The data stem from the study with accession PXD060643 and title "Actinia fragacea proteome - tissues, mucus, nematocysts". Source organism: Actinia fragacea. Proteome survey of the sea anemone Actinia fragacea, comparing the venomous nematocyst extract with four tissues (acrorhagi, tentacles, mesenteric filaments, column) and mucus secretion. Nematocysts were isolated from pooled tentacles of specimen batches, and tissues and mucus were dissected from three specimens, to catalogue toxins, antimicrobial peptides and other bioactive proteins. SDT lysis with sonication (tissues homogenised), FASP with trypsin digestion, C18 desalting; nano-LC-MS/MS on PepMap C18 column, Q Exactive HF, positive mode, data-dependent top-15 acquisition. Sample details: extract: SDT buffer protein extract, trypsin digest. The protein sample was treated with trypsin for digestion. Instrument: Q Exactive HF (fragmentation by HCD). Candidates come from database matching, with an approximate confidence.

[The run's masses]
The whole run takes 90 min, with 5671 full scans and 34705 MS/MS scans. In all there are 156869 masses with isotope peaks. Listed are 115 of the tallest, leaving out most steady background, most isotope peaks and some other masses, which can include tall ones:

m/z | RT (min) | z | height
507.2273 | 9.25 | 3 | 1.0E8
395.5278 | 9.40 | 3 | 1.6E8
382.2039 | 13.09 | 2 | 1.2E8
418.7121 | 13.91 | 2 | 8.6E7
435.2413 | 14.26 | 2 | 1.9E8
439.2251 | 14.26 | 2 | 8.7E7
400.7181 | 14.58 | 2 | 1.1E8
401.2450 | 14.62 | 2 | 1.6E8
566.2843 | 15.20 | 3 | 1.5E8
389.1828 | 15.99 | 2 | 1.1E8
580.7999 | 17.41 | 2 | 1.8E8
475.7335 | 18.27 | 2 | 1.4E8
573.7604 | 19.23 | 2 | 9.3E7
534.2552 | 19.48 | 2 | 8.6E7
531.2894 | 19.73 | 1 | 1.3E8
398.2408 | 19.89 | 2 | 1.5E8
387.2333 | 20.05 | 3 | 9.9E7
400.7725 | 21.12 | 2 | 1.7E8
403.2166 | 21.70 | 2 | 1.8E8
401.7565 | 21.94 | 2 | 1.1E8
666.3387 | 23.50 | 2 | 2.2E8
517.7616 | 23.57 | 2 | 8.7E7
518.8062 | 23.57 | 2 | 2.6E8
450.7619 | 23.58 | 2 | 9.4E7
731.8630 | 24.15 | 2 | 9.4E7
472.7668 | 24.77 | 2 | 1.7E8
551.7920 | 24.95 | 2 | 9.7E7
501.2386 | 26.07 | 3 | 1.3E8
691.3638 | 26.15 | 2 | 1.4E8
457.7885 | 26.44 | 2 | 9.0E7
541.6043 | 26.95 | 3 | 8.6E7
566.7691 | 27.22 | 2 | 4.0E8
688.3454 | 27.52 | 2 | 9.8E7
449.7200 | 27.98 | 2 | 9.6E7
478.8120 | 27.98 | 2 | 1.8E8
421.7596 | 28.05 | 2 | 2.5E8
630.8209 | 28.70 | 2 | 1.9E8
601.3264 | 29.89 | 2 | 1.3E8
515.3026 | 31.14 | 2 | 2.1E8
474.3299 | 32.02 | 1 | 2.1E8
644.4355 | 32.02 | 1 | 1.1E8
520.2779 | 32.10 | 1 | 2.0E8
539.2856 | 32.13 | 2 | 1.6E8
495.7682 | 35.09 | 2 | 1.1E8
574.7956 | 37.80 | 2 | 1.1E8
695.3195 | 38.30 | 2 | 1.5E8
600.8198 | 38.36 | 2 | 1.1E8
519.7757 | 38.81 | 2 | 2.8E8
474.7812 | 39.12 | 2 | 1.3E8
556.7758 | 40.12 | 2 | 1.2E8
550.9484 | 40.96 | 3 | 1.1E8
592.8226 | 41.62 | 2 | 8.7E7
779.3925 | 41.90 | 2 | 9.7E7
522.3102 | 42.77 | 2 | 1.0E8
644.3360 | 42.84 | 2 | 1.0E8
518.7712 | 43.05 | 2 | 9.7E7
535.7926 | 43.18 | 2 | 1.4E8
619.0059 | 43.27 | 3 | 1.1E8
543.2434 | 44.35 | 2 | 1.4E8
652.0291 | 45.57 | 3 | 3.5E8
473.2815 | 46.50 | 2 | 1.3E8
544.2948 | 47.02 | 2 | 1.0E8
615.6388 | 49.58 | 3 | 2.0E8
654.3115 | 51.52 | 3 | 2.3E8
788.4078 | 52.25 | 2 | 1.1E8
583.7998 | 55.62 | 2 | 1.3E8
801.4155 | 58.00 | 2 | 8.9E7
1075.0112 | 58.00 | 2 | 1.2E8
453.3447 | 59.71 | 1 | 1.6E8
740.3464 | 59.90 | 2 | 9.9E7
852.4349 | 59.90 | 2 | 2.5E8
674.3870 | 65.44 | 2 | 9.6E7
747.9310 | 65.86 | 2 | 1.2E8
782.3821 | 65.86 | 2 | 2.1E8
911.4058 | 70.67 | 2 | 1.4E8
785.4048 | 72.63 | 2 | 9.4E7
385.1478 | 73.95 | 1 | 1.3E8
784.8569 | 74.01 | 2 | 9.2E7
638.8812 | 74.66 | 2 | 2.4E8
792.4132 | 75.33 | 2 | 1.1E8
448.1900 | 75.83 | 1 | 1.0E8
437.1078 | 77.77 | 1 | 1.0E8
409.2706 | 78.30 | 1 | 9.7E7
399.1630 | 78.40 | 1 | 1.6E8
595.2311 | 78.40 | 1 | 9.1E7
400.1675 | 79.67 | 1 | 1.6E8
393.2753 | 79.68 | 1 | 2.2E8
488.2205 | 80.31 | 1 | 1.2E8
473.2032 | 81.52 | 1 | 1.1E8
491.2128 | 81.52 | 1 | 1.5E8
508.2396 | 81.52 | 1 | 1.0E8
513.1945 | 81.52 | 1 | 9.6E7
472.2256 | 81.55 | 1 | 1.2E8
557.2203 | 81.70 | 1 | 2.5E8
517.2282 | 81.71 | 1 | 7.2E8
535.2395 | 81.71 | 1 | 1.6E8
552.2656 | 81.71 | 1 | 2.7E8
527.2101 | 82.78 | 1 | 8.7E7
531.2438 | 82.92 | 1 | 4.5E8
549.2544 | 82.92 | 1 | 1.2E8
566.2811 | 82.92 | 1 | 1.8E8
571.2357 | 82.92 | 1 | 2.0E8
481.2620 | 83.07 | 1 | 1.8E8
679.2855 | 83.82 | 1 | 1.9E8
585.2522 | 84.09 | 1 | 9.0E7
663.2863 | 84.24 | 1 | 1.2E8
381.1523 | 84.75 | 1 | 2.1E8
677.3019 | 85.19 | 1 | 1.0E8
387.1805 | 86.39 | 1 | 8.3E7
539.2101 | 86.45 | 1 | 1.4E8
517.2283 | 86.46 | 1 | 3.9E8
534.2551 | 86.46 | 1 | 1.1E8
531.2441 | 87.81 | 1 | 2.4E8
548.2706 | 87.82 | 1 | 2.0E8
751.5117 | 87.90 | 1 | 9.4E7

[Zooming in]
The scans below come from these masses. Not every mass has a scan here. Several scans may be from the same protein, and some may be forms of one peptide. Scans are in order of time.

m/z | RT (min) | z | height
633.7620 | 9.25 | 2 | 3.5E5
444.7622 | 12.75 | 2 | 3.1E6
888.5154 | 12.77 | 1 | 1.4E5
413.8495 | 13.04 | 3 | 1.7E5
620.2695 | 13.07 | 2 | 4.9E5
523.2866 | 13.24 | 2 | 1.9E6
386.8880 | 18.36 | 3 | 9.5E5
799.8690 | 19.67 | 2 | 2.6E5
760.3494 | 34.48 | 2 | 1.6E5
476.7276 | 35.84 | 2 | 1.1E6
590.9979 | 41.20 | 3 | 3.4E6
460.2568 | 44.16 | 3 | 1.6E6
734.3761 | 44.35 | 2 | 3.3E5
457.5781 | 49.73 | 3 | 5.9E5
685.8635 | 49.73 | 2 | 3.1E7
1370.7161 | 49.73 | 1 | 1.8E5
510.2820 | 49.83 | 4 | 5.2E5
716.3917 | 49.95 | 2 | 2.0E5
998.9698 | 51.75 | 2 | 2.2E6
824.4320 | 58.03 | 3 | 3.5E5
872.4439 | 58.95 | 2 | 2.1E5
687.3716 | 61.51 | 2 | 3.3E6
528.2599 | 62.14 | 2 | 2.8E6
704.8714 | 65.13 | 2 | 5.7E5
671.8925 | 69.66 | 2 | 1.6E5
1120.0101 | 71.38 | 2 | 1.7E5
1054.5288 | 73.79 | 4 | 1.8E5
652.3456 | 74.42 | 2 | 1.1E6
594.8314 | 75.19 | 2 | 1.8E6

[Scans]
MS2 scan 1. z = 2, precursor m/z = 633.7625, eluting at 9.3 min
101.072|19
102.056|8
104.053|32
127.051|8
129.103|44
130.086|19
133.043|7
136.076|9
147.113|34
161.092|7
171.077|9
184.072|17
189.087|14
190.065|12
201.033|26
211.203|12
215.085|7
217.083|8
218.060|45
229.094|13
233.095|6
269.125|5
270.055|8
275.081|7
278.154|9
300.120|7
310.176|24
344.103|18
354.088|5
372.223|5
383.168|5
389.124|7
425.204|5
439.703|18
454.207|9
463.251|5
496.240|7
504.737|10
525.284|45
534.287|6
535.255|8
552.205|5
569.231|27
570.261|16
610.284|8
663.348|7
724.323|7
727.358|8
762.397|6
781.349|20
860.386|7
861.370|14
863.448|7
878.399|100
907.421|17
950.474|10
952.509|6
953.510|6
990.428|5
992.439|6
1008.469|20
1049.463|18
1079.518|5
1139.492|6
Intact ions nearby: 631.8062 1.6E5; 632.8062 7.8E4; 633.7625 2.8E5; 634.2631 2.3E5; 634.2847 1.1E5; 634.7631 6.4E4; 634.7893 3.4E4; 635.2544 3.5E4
Shortlist:
- GC(+57.02)GNPGNNADYK (99%)
Identified fragments: 878.40 (y8), 218.06 (b2), 129.10 (y1-H2O), 147.11 (y1), 569.23 (int(PGNNAD)), 310.18 (y2), 781.35 (y7), 130.09 (y1-NH3), 1049.46 (y10), 439.70 (y8^2+), 861.37 (y8-NH3), 229.09 (int(NN)), 190.07 (a2), 136.08 (imm. Y), 454.21 (int(PGNNA)), 610.28 (y5), 133.04 (imm. C(cam)), 860.39 (y8-H2O), 724.32 (y6), 389.12 (b4), 496.24 (y4), 275.08 (b3), 992.44 (y9), 425.20 (y3), 383.17 (int(NPGN)), 269.13 (int(GNP))

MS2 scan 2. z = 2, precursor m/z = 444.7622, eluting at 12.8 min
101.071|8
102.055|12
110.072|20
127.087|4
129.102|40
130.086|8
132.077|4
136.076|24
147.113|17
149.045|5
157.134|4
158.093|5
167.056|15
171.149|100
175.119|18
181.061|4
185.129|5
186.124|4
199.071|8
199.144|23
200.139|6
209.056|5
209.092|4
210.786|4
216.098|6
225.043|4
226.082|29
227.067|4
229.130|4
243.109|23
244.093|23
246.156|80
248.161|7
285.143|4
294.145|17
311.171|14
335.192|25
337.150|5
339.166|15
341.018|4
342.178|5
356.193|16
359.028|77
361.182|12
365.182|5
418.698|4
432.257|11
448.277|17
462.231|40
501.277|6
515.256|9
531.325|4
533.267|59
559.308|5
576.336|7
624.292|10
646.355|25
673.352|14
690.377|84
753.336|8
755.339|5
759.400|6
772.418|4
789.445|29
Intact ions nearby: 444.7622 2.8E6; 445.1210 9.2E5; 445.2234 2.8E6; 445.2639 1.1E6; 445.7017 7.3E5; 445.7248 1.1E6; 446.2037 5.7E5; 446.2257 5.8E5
Shortlist:
- VVNQLSTK (99%)
Identified fragments: 171.15 (a2), 690.38 (y6), 129.10 (y1-H2O), 789.45 (y7), 335.19 (y3), 199.14 (b2), 448.28 (y4), 147.11 (y1), 356.19 (int(NQL)), 673.35 (y6-NH3), 101.07 (imm. Q), 130.09 (y1-NH3), 248.16 (y2), 576.34 (y5), 559.31 (y5-NH3), 342.18 (int(VNQ)), 772.42 (y7-NH3)

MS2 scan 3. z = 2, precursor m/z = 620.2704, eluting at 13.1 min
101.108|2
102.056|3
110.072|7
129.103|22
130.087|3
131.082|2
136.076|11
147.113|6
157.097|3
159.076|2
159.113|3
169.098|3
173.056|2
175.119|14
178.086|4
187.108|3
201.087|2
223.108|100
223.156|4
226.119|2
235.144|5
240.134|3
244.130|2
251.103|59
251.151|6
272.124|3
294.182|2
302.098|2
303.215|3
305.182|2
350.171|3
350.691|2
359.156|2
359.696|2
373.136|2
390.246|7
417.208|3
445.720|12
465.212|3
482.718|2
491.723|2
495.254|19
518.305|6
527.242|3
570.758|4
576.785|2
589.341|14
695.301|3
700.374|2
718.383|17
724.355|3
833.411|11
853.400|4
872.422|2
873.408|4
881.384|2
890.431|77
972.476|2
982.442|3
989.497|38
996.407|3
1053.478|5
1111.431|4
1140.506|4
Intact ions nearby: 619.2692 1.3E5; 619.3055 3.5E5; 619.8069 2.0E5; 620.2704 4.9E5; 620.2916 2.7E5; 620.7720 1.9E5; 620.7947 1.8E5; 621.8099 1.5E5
Shortlist:
- KDDWTEC(+57.02)SAK (90%)
Identified fragments: 129.10 (y1-H2O), 147.11 (y1), 1111.43 (y9), 130.09 (y1-NH3), 102.06 (imm. E), 465.21 (y4), 695.30 (y6), 996.41 (y8), 226.12 (b2-H2O), 881.38 (y7), 244.13 (b2), 101.11 (a1), 359.16 (b3), 305.18 (y3)

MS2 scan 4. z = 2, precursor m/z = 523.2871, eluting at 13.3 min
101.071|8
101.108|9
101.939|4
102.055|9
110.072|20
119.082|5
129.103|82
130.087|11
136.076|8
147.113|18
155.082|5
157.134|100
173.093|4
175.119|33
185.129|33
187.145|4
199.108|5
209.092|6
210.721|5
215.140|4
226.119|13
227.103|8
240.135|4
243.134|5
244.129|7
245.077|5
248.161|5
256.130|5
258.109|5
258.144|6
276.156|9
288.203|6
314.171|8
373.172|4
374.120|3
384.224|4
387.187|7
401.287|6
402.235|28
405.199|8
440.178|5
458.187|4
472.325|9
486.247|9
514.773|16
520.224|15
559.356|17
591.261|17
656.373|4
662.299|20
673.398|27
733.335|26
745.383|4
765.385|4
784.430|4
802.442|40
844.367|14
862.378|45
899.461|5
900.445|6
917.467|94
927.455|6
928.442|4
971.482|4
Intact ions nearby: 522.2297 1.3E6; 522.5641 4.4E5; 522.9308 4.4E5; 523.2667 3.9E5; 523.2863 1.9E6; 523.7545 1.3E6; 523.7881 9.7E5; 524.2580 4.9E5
Shortlist:
- KDENSALLR (99%)
Identified fragments: 917.47 (y8), 802.44 (y7), 175.12 (y1), 673.40 (y6), 559.36 (y5), 514.77 (p-NH3^2+), 226.12 (b2-H2O), 102.06 (imm. E), 101.11 (a1), 472.33 (y4), 227.10 (b2-NH3), 244.13 (b2), 288.20 (y2), 401.29 (y3), 900.45 (y8-NH3), 899.46 (y8-H2O), 784.43 (y7-H2O), 373.17 (b3), 656.37 (y6-NH3)

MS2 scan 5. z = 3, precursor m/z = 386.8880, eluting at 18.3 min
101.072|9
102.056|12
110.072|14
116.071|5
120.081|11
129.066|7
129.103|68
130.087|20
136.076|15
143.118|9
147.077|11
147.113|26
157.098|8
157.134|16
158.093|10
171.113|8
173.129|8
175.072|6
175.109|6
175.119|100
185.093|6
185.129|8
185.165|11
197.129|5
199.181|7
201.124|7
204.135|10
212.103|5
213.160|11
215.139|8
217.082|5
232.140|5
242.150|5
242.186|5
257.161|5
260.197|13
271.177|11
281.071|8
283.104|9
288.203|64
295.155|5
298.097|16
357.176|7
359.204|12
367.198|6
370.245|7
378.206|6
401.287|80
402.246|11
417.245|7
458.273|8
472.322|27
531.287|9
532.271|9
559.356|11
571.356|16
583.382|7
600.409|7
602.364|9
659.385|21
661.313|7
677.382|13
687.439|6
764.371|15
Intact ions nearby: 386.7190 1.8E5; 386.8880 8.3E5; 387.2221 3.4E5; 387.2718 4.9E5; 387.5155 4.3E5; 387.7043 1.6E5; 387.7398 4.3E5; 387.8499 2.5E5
Compared with scan 4, the neutral mass is about 113.08 Da heavier. Shared peaks include scan 4's y1, y2, y3, y4 and y5.
Shortlist:
- LKDENSALLR (75%)
- GLGTDDKALIR (20%)
The evidence is split between these peptides.
Identified fragments for the leading candidate: 175.12 (y1), 401.29 (y3), 288.20 (y2), 472.32 (y4), 102.06 (imm. E), 559.36 (y5), 271.18 (y2-NH3), 158.09 (y1-NH3), 242.19 (b2)

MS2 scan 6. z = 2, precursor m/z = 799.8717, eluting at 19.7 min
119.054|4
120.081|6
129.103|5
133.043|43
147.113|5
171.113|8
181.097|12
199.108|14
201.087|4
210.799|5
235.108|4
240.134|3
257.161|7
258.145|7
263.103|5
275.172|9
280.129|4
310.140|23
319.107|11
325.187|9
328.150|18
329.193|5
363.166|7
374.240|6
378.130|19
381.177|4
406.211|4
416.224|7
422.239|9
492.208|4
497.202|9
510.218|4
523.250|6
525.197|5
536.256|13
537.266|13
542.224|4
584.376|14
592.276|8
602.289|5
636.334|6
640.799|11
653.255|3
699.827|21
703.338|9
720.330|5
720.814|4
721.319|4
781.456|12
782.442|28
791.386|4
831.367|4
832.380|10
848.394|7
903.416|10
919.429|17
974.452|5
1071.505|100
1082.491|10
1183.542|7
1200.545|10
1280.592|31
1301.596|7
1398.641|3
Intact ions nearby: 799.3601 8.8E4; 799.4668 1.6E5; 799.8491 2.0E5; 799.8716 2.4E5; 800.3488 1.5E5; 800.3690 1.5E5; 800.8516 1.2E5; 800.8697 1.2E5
Shortlist:
- EAPTEPAAETGESPGR (99%)
Identified fragments: 1071.51 (y11), 310.14 (int(PTE-H2O)), 699.83 (y14^2+), 328.15 (int(PTE)), 536.26 (y11^2+), 832.38 (y8), 903.42 (y9), 1200.55 (y12), 703.34 (y7), 416.22 (y4), 1301.60 (y13), 329.19 (y3), 974.45 (y10), 602.29 (y6), 201.09 (b2), 381.18 (b4-H2O), 510.22 (b5-H2O), 280.13 (b3-H2O), 1398.64 (y14), 240.13 (int(PAA))

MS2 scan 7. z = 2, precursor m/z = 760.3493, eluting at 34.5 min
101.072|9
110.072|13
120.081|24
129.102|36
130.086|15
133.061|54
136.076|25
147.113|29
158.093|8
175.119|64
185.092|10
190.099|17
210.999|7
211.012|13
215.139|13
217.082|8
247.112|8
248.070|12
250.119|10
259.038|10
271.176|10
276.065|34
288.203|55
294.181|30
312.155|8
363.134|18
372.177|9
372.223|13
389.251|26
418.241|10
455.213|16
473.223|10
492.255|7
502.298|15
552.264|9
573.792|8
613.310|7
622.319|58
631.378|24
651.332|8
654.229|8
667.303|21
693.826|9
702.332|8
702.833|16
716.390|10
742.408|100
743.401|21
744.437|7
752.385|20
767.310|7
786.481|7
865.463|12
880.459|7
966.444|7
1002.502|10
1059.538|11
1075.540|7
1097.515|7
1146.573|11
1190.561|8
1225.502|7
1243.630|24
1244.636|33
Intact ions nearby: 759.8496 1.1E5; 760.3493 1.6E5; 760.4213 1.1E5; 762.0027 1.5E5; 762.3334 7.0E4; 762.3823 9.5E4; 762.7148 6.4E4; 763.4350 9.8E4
Shortlist: no reliable match

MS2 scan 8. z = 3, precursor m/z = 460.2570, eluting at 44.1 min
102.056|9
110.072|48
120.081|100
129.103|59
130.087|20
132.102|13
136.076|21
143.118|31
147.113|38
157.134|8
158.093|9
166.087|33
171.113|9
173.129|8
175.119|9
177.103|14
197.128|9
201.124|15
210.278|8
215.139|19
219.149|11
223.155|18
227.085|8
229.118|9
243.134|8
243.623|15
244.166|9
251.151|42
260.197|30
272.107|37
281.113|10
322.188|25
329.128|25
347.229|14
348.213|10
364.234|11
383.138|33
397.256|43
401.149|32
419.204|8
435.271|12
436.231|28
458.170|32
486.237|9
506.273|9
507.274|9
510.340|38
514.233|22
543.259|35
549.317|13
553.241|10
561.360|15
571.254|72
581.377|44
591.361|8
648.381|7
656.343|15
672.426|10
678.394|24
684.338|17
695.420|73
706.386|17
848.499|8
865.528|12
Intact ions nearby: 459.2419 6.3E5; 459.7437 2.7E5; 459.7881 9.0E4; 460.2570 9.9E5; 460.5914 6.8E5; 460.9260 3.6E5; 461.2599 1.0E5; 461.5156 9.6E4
Shortlist:
- C(+39.99)KEIGINALHIK (75%)
Identified fragments: 695.42 (y6), 571.25 (b5), 129.10 (y1-H2O), 110.07 (imm. H), 581.38 (y5), 397.26 (y3), 251.15 (int(LH)), 147.11 (y1), 510.34 (y4), 272.11 (b2), 543.26 (a5), 383.14 (b3-H2O), 401.15 (b3), 143.12 (int(IG-CO)), 260.20 (y2), 436.23 (int(NALH)), 322.19 (int(ALH)), 678.39 (y6-NH3), 514.23 (b4), 130.09 (y1-NH3), 215.14 (int(EI-CO)), 223.16 (int(LH-CO)), 684.34 (b6), 656.34 (a6), 435.27 (int(ALHI)), 865.53 (y8), 364.23 (int(LHI)), 553.24 (b5-H2O), 348.21 (y6^2+), 102.06 (imm. E), 171.11 (int(IG)), 486.24 (a4), 243.13 (int(EI)), 848.50 (y8-NH3)

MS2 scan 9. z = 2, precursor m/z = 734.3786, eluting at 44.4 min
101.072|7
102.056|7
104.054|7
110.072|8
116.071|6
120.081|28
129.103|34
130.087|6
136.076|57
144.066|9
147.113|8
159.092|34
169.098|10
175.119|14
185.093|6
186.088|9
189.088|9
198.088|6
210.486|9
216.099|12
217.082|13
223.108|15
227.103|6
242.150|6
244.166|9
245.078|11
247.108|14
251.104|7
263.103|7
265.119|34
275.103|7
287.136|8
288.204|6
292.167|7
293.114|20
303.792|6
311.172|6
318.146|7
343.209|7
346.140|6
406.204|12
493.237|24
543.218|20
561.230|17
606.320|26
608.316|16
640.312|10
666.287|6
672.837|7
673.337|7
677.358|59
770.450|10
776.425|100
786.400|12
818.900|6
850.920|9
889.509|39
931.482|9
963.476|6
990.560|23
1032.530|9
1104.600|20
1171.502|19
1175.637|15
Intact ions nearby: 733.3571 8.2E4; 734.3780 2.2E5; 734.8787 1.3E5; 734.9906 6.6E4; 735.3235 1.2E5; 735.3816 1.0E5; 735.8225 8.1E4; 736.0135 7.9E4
Shortlist:
- EYANTIVALSGSSR (99%)
Identified fragments: 776.43 (y8), 677.36 (y7), 136.08 (imm. Y), 889.51 (y9), 265.12 (a2), 606.32 (y6), 493.24 (y5), 990.56 (y10), 1104.60 (y11), 293.11 (b2), 561.23 (b5-H2O), 1175.64 (y12), 175.12 (y1), 216.10 (int(NT)), 406.20 (y4), 186.09 (int(AN)), 287.14 (int(ANT)), 102.06 (a1), 275.10 (b2-H2O), 346.14 (b3-H2O), 198.09 (int(NT-H2O))

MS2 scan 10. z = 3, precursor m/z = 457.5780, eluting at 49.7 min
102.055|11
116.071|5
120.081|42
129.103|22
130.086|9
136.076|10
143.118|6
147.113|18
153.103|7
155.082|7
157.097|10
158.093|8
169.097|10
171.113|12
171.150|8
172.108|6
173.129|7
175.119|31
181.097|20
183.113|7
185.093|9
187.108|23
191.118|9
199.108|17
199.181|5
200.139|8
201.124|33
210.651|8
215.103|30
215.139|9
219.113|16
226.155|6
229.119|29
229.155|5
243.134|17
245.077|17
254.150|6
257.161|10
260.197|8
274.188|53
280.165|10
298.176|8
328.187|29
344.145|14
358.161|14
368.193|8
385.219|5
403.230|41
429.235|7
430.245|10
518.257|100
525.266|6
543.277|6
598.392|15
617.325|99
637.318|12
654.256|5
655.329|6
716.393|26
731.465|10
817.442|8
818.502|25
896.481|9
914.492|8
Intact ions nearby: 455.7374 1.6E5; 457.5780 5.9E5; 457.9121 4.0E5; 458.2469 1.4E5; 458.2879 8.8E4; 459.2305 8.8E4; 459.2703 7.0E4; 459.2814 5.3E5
Shortlist:
- VDLEPTVVDEVR (99%)
Identified fragments: 518.26 (y4), 617.33 (y5), 274.19 (y2), 403.23 (y3), 201.12 (int(TV)), 175.12 (y1), 215.10 (b2), 328.19 (b3), 229.12 (int(DL)), 716.39 (y6), 187.11 (a2), 181.10 (int(PT-H2O)), 245.08 (int(DE)), 199.11 (int(PT)), 243.13 (int(LE)), 344.15 (int(VDE)), 358.16 (int(DLE)), 171.11 (int(PT-CO)), 637.32 (b6-H2O), 102.06 (imm. E), 280.17 (int(PTV-H2O)), 257.16 (y2-NH3), 896.48 (y8-H2O), 215.14 (int(LE-CO)), 914.49 (y8), 817.44 (y7), 158.09 (y1-NH3), 298.18 (int(PTV)), 183.11 (int(TV-H2O)), 173.13 (int(TV-CO)), 655.33 (b6), 385.22 (y3-H2O)

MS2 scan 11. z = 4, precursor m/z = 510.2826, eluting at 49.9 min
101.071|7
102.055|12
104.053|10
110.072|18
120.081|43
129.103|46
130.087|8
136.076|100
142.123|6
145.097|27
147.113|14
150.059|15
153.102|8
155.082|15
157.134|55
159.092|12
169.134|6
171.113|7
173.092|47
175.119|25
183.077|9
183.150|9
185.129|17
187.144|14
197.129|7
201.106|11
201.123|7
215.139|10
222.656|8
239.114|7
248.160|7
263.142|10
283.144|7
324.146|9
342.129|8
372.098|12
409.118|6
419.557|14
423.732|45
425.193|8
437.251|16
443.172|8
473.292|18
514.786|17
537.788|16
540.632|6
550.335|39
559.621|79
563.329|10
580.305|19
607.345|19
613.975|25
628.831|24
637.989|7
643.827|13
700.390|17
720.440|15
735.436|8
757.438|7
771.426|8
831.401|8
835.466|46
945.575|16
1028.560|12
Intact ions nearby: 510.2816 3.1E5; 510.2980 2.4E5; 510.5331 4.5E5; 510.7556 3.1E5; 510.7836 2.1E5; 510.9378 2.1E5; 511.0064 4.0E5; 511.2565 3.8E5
Shortlist:
- LTWHTPEDIPIKPVYTK (90%)
Identified fragments: 136.08 (imm. Y), 129.10 (y1-H2O), 607.35 (y5), 110.07 (imm. H), 473.29 (y8^2+), 700.39 (y12^2+), 945.58 (y8), 147.11 (y1), 187.14 (a2), 159.09 (imm. W), 102.06 (imm. E), 215.14 (b2), 342.13 (int(PED)), 425.19 (int(TWH)), 735.44 (y6), 130.09 (y1-NH3), 248.16 (y2), 197.13 (b2-H2O)

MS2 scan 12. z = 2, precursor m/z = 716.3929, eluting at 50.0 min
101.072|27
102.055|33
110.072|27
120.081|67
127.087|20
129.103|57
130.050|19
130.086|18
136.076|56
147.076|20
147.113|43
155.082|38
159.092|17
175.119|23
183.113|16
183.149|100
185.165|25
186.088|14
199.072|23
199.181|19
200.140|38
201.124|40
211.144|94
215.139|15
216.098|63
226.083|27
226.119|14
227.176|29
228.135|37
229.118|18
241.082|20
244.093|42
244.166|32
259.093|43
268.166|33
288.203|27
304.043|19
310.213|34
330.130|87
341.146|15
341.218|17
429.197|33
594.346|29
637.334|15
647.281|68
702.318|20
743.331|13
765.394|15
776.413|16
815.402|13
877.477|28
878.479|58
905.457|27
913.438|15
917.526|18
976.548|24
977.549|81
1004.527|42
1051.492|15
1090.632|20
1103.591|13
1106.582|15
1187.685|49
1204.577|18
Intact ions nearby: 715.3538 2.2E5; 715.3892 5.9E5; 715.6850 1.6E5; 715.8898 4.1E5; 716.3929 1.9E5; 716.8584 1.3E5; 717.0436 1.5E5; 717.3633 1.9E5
Shortlist:
- (+42.01)-SEAVVKETATQVK (60%)
Identified fragments: 330.13 (b3), 129.10 (y1-H2O), 259.09 (b2), 147.11 (y1), 429.20 (b4), 102.06 (a1), 101.07 (imm. Q), 241.08 (b2-H2O), 130.05 (b1), 130.09 (y1-NH3), 776.41 (y7)

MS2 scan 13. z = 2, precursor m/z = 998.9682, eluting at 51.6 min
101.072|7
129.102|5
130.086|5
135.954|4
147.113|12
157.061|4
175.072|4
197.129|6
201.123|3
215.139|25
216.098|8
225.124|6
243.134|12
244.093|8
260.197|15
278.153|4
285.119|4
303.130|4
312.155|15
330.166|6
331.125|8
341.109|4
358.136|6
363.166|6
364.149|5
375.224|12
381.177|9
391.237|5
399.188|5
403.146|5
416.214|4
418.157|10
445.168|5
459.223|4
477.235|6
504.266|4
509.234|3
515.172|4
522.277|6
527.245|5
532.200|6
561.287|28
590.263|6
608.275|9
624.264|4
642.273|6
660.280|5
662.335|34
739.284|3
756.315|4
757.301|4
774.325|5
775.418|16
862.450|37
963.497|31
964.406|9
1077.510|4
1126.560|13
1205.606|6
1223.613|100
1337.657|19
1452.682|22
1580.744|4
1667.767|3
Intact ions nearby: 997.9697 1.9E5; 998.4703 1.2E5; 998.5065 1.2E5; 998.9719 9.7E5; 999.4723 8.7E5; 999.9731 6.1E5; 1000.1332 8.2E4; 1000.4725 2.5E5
Shortlist: unassigned

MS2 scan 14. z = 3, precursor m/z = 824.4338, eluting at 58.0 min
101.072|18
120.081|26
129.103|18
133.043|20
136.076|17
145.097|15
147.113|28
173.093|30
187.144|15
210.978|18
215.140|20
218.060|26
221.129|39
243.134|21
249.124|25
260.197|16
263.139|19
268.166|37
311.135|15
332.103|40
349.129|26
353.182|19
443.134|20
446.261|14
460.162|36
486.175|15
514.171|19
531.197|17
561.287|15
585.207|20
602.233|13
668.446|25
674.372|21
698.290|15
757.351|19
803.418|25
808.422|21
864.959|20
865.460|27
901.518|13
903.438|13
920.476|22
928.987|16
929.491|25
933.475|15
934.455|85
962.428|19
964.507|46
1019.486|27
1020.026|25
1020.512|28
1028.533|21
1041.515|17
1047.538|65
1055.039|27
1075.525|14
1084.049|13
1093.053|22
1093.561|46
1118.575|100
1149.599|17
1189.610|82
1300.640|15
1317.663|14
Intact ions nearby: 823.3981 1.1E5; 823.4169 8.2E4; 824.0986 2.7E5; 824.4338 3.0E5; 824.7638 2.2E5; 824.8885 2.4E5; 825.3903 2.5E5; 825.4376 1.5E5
Shortlist:
- ATIEQAQIELDELDRTQQQLK via the M+1 peak (99%)
Identified fragments: 1093.56 (y18^2+ isotope), 964.51 (y16^2+), 268.17 (b3-H2O), 173.09 (b2), 147.11 (y1), 865.46 (y14^2+ isotope), 929.49 (y15^2+ isotope), 1020.03 (y17-NH3^2+), 920.48 (y15-NH3^2+), 1093.05 (y18^2+), 1028.53 (y17^2+), 808.42 (y13^2+), 864.96 (y14^2+), 101.07 (imm. Q), 129.10 (y1-H2O), 1149.60 (y19^2+), 928.99 (y15^2+), 260.20 (y2), 145.10 (a2), 1084.05 (y18-H2O^2+), 901.52 (y7)

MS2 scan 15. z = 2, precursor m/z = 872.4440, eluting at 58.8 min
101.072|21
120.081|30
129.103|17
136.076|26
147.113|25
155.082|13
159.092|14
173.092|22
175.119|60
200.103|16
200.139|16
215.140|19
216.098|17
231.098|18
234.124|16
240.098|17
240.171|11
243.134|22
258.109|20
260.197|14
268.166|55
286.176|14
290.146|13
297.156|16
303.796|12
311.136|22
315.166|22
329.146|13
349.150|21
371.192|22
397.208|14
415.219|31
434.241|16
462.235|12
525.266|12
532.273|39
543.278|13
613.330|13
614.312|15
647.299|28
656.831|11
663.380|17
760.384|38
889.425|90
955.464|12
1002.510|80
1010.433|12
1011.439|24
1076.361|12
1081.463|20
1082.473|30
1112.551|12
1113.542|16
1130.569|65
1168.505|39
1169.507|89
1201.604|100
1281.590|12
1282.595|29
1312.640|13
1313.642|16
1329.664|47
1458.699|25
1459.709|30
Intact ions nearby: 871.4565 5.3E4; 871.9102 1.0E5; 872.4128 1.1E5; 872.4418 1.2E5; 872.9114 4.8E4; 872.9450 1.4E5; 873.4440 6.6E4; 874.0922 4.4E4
Shortlist:
- ATIEQAQIELDELDR (99%)
Identified fragments: 1201.60 (y10), 889.43 (y7), 1002.51 (y8), 1130.57 (y9), 175.12 (y1), 268.17 (b3-H2O), 1329.66 (y11), 532.27 (y4), 760.38 (y6), 415.22 (b4), 1459.71 (y12 isotope), 647.30 (y5), 1458.70 (y12), 243.13 (int(IE)), 173.09 (b2), 311.14 (int(EQA-H2O)), 371.19 (int(IEQ)), 101.07 (imm. Q), 258.11 (int(EQ)), 215.14 (int(TI)), 240.10 (int(EQ-H2O)), 1313.64 (y11-NH3 isotope), 200.10 (int(QA)), 1113.54 (y9-NH3), 614.31 (b6), 397.21 (b4-H2O), 286.18 (b3), 155.08 (b2-H2O), 329.15 (int(EQA)), 1312.64 (y11-NH3), 543.28 (b5), 290.15 (y2), 1112.55 (y9-H2O), 525.27 (b5-H2O)

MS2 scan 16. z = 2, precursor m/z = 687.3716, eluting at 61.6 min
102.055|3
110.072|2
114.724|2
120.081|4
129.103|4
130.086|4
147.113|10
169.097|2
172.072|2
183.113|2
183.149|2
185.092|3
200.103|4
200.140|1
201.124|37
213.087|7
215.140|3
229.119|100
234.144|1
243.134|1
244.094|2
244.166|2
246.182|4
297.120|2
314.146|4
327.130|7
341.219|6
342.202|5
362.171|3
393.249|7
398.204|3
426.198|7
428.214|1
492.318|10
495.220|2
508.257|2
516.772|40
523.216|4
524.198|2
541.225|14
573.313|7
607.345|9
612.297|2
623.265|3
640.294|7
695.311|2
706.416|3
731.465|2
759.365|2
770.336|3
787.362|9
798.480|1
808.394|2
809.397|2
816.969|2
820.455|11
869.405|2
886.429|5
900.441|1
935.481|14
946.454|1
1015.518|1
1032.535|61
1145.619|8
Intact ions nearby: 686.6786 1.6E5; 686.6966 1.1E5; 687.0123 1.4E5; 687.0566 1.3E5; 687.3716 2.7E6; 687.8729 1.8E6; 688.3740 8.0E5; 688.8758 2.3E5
Shortlist:
- VELPDNVDVFVK (99%)
Identified fragments: 229.12 (b2), 1032.54 (y9), 516.77 (y9^2+), 201.12 (a2), 541.23 (int(PDNVD)), 935.48 (y8), 820.46 (y7), 492.32 (y4), 147.11 (y1), 607.35 (y5), 1145.62 (y10), 327.13 (int(PDN)), 573.31 (y10^2+), 426.20 (int(PDNV)), 640.29 (int(PDNVDV)), 213.09 (int(PD)), 393.25 (y3), 342.20 (b3), 129.10 (y1-H2O), 130.09 (y1-NH3), 120.08 (imm. F), 246.18 (y2), 706.42 (y6), 102.06 (imm. E), 362.17 (int(DVF)), 215.14 (int(EL-CO)), 185.09 (int(PD-CO)), 508.26 (y9-NH3^2+), 243.13 (int(EL)), 1015.52 (y9-NH3), 428.21 (int(NVDV))

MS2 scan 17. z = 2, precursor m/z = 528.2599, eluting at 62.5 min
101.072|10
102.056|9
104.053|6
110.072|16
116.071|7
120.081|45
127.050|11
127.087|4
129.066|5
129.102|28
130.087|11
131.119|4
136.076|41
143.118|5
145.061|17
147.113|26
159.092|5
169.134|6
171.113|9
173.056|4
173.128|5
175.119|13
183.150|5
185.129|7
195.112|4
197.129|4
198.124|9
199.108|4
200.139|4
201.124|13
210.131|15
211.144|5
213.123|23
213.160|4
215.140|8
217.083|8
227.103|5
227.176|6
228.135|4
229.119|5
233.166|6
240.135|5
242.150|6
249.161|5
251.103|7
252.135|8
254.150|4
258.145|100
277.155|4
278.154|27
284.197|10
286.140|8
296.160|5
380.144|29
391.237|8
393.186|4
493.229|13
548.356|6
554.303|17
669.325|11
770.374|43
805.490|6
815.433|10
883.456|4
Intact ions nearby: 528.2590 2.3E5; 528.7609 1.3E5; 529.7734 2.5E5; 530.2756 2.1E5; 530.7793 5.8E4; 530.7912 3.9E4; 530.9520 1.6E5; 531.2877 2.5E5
Shortlist: none found

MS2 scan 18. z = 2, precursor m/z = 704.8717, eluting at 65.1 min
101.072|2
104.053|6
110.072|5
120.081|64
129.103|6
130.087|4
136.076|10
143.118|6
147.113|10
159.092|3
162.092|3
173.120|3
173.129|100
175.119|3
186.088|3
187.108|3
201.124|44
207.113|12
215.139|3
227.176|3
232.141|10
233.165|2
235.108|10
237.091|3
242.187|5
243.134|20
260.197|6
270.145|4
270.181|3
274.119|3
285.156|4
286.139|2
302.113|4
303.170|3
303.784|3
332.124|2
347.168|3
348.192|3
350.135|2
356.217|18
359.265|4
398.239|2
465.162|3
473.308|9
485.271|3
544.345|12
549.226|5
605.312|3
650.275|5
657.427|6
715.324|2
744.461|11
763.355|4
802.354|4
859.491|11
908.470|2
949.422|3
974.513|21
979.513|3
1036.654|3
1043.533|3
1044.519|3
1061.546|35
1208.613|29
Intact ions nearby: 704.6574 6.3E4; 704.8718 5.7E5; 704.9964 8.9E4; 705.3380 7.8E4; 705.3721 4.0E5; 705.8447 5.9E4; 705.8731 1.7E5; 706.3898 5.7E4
Shortlist:
- SIFSDDSLANVIK (99%)
Identified fragments: 173.13 (a2), 120.08 (imm. F), 201.12 (b2), 1061.55 (y10), 1208.61 (y11), 974.51 (y9), 207.11 (int(FS-CO)), 544.35 (y5), 859.49 (y8), 744.46 (y7), 147.11 (y1), 235.11 (int(FS)), 473.31 (y4), 129.10 (y1-H2O), 657.43 (y6), 260.20 (y2), 242.19 (y2-H2O), 130.09 (y1-NH3), 359.27 (y3), 285.16 (int(ANV)), 348.19 (b3), 465.16 (int(FSDD)), 186.09 (int(AN)), 1043.53 (y10-H2O), 1044.52 (y10-NH3), 350.14 (int(FSD)), 398.24 (int(LANV)), 332.12 (int(FSD-H2O))

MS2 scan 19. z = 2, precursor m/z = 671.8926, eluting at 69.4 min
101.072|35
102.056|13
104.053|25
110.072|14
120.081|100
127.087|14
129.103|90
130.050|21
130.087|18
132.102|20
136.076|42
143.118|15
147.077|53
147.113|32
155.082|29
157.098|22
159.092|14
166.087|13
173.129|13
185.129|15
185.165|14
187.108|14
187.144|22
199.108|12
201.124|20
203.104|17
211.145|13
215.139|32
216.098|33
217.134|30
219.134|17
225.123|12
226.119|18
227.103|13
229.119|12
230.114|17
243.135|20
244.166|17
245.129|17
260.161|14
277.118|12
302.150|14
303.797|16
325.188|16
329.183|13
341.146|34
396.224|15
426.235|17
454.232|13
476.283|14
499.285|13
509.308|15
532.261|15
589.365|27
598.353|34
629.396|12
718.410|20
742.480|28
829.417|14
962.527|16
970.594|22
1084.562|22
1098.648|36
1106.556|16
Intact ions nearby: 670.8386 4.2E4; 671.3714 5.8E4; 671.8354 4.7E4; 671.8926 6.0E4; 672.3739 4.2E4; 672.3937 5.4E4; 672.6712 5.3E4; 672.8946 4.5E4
Shortlist:
- FPGADIILQQIK (99%)
Identified fragments: 120.08 (imm. F), 129.10 (y1-H2O), 1098.65 (y10), 101.07 (imm. Q), 598.35 (y11^2+), 341.15 (int(PGAD)), 147.11 (y1), 217.13 (a2), 742.48 (y6), 970.59 (y8), 130.09 (y1-NH3), 226.12 (int(PGA)), 245.13 (b2), 302.15 (b3), 454.23 (int(PGADI)), 499.29 (y4-NH3), 629.40 (y5)

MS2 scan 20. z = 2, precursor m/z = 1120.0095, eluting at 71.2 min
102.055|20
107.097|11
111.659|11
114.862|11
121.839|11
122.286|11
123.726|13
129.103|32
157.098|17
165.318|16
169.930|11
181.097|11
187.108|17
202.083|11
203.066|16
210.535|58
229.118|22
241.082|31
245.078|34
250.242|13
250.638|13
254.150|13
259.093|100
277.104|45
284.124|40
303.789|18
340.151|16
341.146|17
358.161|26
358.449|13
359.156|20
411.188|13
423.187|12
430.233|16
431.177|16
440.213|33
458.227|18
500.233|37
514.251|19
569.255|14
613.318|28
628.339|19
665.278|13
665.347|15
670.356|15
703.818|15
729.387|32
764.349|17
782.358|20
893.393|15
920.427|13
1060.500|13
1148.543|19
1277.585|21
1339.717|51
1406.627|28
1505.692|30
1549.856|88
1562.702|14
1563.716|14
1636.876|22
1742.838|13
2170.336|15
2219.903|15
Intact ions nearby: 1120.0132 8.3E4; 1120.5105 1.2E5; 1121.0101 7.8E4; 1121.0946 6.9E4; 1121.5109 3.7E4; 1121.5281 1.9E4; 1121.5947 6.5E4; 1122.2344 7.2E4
Shortlist:
- EDLAALEKDYEEVGVDSVEE (99%)
Identified fragments: 259.09 (y2-H2O), 277.10 (y2), 500.23 (b5), 245.08 (b2), 1505.69 (b13), 613.32 (b6), 1406.63 (b12), 358.16 (b3), 1277.59 (b11), 102.06 (a1), 359.16 (int(GVDS)), 1148.54 (b10), 431.18 (int(DSVE)), 340.15 (b3-H2O), 703.82 (b12^2+), 1563.72 (b14 isotope), 1562.70 (b14), 411.19 (b4-H2O)

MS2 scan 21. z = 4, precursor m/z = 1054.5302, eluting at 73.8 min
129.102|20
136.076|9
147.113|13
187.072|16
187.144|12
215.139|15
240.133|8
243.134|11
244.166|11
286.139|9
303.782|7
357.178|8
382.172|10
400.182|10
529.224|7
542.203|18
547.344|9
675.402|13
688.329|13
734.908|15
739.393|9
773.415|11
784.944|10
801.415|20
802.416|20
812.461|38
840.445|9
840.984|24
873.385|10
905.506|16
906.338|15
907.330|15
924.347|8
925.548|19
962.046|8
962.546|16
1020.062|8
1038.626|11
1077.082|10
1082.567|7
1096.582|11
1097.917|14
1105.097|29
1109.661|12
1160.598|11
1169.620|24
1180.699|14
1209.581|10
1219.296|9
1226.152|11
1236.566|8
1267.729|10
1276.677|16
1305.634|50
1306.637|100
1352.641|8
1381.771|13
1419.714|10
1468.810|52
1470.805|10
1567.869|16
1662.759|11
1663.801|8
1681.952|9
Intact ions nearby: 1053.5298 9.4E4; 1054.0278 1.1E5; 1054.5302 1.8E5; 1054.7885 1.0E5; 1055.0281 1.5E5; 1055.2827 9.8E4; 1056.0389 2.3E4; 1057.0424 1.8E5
Shortlist:
- EGVNC(+57.02)YNSPGVKDEITIEGNDLELVSNSAALIHQSTLVK via the M+1 peak (99%)
Identified fragments: 1468.81 (y14), 812.46 (y7), 1105.10 (y21^2+), 1169.62 (y22^2+), 840.98 (y16^2+), 129.10 (y1-H2O), 925.55 (y8), 542.20 (b5-H2O), 1567.87 (y15), 905.51 (y17^2+), 962.55 (y18^2+ isotope), 187.07 (b2), 1276.68 (y24^2+), 215.14 (int(IT)), 906.34 (b8-H2O), 734.91 (y14^2+), 907.33 (b8-NH3), 1180.70 (y11), 675.40 (y6), 147.11 (y1), 1381.77 (y13), 187.14 (int(IT-CO)), 1109.66 (y10), 1226.15 (y23^2+), 243.13 (int(EI)), 1096.58 (y21-NH3^2+), 1038.63 (y9), 1160.60 (y22-H2O^2+), 1662.76 (b15), 382.17 (b4-H2O), 1267.73 (y12), 873.39 (b16-H2O^2+), 400.18 (b4), 286.14 (b3), 547.34 (y5), 136.08 (imm. Y), 924.35 (b8), 962.05 (y18^2+)

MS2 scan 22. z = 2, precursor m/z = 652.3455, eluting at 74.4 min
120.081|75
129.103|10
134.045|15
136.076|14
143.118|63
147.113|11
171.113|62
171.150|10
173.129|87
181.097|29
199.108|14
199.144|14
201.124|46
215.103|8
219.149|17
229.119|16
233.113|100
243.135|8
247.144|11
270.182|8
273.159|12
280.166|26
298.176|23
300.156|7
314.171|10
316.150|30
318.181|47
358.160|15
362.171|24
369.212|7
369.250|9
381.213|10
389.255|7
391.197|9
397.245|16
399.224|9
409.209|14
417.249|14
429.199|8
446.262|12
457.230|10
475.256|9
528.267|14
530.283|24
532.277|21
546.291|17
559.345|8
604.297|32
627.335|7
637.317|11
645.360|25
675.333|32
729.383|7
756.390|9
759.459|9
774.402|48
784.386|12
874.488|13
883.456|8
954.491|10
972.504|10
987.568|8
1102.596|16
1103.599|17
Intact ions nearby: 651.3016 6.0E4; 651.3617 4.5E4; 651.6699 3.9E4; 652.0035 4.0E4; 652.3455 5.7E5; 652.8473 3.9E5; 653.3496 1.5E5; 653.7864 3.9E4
Shortlist:
- AVFVDLEPTVVD (99%)
Identified fragments: 233.11 (y2), 173.13 (int(TV-CO)), 120.08 (imm. F), 143.12 (a2), 171.11 (b2), 774.40 (b7), 318.18 (b3), 201.12 (int(TV)), 181.10 (int(PT-H2O)), 280.17 (int(PTV-H2O)), 645.36 (b6), 362.17 (int(FVD)), 530.28 (y5), 298.18 (int(PTV)), 532.28 (b5), 219.15 (int(VF-CO)), 229.12 (int(DL)), 397.25 (int(PTVV)), 134.05 (y1), 358.16 (int(DLE)), 199.14 (int(VV)), 417.25 (b4), 199.11 (int(PT)), 247.14 (int(VF)), 954.49 (b9-H2O), 972.50 (b9), 457.23 (int(VDLE)), 314.17 (y3-H2O), 171.15 (int(VV-CO)), 756.39 (b7-H2O), 475.26 (int(FVDL)), 243.14 (int(LE)), 215.10 (y2-H2O), 389.26 (a4)

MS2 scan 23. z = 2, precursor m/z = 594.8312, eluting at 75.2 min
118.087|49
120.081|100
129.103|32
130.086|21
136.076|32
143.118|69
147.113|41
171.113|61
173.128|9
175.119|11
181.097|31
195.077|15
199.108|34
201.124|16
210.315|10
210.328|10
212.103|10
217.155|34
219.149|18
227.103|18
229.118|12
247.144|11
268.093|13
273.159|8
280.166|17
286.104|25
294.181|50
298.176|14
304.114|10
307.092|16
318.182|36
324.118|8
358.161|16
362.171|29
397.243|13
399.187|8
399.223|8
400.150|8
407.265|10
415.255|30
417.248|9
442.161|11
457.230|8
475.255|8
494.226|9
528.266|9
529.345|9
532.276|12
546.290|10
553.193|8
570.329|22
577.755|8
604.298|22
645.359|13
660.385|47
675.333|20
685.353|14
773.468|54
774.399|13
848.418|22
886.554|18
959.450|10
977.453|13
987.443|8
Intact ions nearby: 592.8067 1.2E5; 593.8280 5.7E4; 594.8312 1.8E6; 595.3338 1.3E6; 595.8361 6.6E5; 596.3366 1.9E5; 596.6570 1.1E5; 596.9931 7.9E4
Compared with scan 22, this peptide measures about 115.03 Da lighter. Shared peaks include that scan's b2, b3, b4, b5, b6 and b7. Shifted by that mass: that scan's y2 to 118.09 (y1 here), y5 to 415.26 (y4 here).
Shortlist:
- AVFVDLEPTVV (99%)
Identified fragments: 120.08 (imm. F), 143.12 (a2), 171.11 (b2), 118.09 (y1), 318.18 (b3), 217.16 (y2), 415.26 (y4), 362.17 (int(FVD)), 280.17 (int(PTV-H2O)), 358.16 (int(DLE)), 298.18 (int(PTV)), 645.36 (b6), 397.24 (y4-H2O), 774.40 (b7), 532.28 (b5), 417.25 (b4), 475.26 (int(FVDL)), 457.23 (int(VDLE))

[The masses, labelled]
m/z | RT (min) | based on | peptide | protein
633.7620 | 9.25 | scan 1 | GC(+57.02)GNPGNNADYK | Hemicentin-1-like (A0A6P8I5H0)
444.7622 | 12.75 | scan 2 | VVNQLSTK | Protein phosphatase 1 regulatory subunit 12B-like (A0A6P8IQ22)
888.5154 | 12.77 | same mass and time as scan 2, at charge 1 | VVNQLSTK | Protein phosphatase 1 regulatory subunit 12B-like (A0A6P8IQ22)
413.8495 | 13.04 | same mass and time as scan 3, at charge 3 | KDDWTEC(+57.02)SAK | Hemicentin-1-like (A0A6P8I5H0)
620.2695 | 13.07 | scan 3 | KDDWTEC(+57.02)SAK | Hemicentin-1-like (A0A6P8I5H0)
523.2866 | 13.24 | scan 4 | KDENSALLR | Protein phosphatase 1 regulatory subunit 12B-like (A0A6P8IQ22)
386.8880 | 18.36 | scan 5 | LKDENSALLR (uncertain) | Protein phosphatase 1 regulatory subunit 12B-like (A0A6P8IQ22), if the peptide is right
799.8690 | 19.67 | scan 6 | EAPTEPAAETGESPGR | Protein phosphatase 1 regulatory subunit 12B-like (A0A6P8IQ22)
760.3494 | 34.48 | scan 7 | not assigned | -
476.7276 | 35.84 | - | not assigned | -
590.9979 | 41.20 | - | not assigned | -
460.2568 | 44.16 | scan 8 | C(+39.99)KEIGINALHIK (uncertain) | 40S ribosomal protein S14 (A0A6P8HDQ6), if the peptide is right
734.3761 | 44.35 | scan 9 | EYANTIVALSGSSR | Valine--tRNA ligase (A0A6P8IFF6)
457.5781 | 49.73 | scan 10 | VDLEPTVVDEVR | Tubulin alpha chain (A0A6P8HZX0)
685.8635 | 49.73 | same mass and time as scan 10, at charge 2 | VDLEPTVVDEVR | Tubulin alpha chain (A0A6P8HZX0)
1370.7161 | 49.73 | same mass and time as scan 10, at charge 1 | VDLEPTVVDEVR | Tubulin alpha chain (A0A6P8HZX0)
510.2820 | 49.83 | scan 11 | LTWHTPEDIPIKPVYTK | methylmalonyl-CoA mutase (A0A6P8I564)
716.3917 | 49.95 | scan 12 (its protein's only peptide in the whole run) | (+42.01)-SEAVVKETATQVK (uncertain) | Trichohyalin-like isoform X1 (A0A6P8HAE1), if the peptide is right (rests on one peptide)
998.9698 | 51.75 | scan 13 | not assigned | -
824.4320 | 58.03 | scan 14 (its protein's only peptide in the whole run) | ATIEQAQIELDELDRTQQQLK via the M+1 peak | Tumor susceptibility gene 101 protein-like isoform X1 (A0A6P8I4Z5) (rests on one peptide)
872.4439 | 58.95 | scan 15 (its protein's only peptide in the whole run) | ATIEQAQIELDELDR | Tumor susceptibility gene 101 protein-like isoform X1 (A0A6P8I4Z5) (rests on one peptide)
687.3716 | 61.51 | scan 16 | VELPDNVDVFVK | Large ribosomal subunit protein uL6 (A0A6P8IC26)
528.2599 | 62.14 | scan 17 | not assigned | -
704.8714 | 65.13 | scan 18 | SIFSDDSLANVIK | Valine--tRNA ligase (A0A6P8IFF6)
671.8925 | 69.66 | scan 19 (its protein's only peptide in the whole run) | FPGADIILQQIK | Aminomethyltransferase (A0A6P8IHP3) (rests on one peptide)
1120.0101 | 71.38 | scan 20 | EDLAALEKDYEEVGVDSVEE | Tubulin alpha chain (A0A6P8HZX0)
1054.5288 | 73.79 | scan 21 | EGVNC(+57.02)YNSPGVKDEITIEGNDLELVSNSAALIHQSTLVK via the M+1 peak | Large ribosomal subunit protein uL6 (A0A6P8IC26)
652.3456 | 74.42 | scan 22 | AVFVDLEPTVVD | Tubulin alpha chain (A0A6P8HZX0)
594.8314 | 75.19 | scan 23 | AVFVDLEPTVV | Tubulin alpha chain (A0A6P8HZX0)

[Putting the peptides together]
- Scans 1 and 3: 2 peptides of Hemicentin-1-like (LOC116296164, A0A6P8I5H0, Actinia tenebrosa). These scans cover residues 117-126 and 537-548 of its 894 residues.
- Scans 2, 4 and 6: 3 peptides of Protein phosphatase 1 regulatory subunit 12B-like (LOC116303721, A0A6P8IQ22, Actinia tenebrosa). These scans cover residues 88-103 and 237-253 of its 255 residues. Scan 5 may belong here too.
- Scans 9 and 18: 2 peptides of Valine--tRNA ligase (LOC116300703, A0A6P8IFF6, Actinia tenebrosa). These scans cover residues 969-995 of its 1096 residues.
- Scans 10, 20, 22 and 23: 4 peptides of Tubulin alpha chain (LOC116296994, A0A6P8HZX0, Actinia tenebrosa). These scans cover residues 65-79 and 423-442 of its 451 residues.
- Scans 14 and 15: 2 peptides of Tumor susceptibility gene 101 protein-like isoform X1 (LOC116298596, A0A6P8I4Z5, Actinia tenebrosa). These scans cover residues 281-301 of its 429 residues.
- Scans 16 and 21: 2 peptides of Large ribosomal subunit protein uL6 (LOC116300284, A0A6P8IC26, Actinia tenebrosa). These scans cover residues 10-21 and 128-166 of its 189 residues.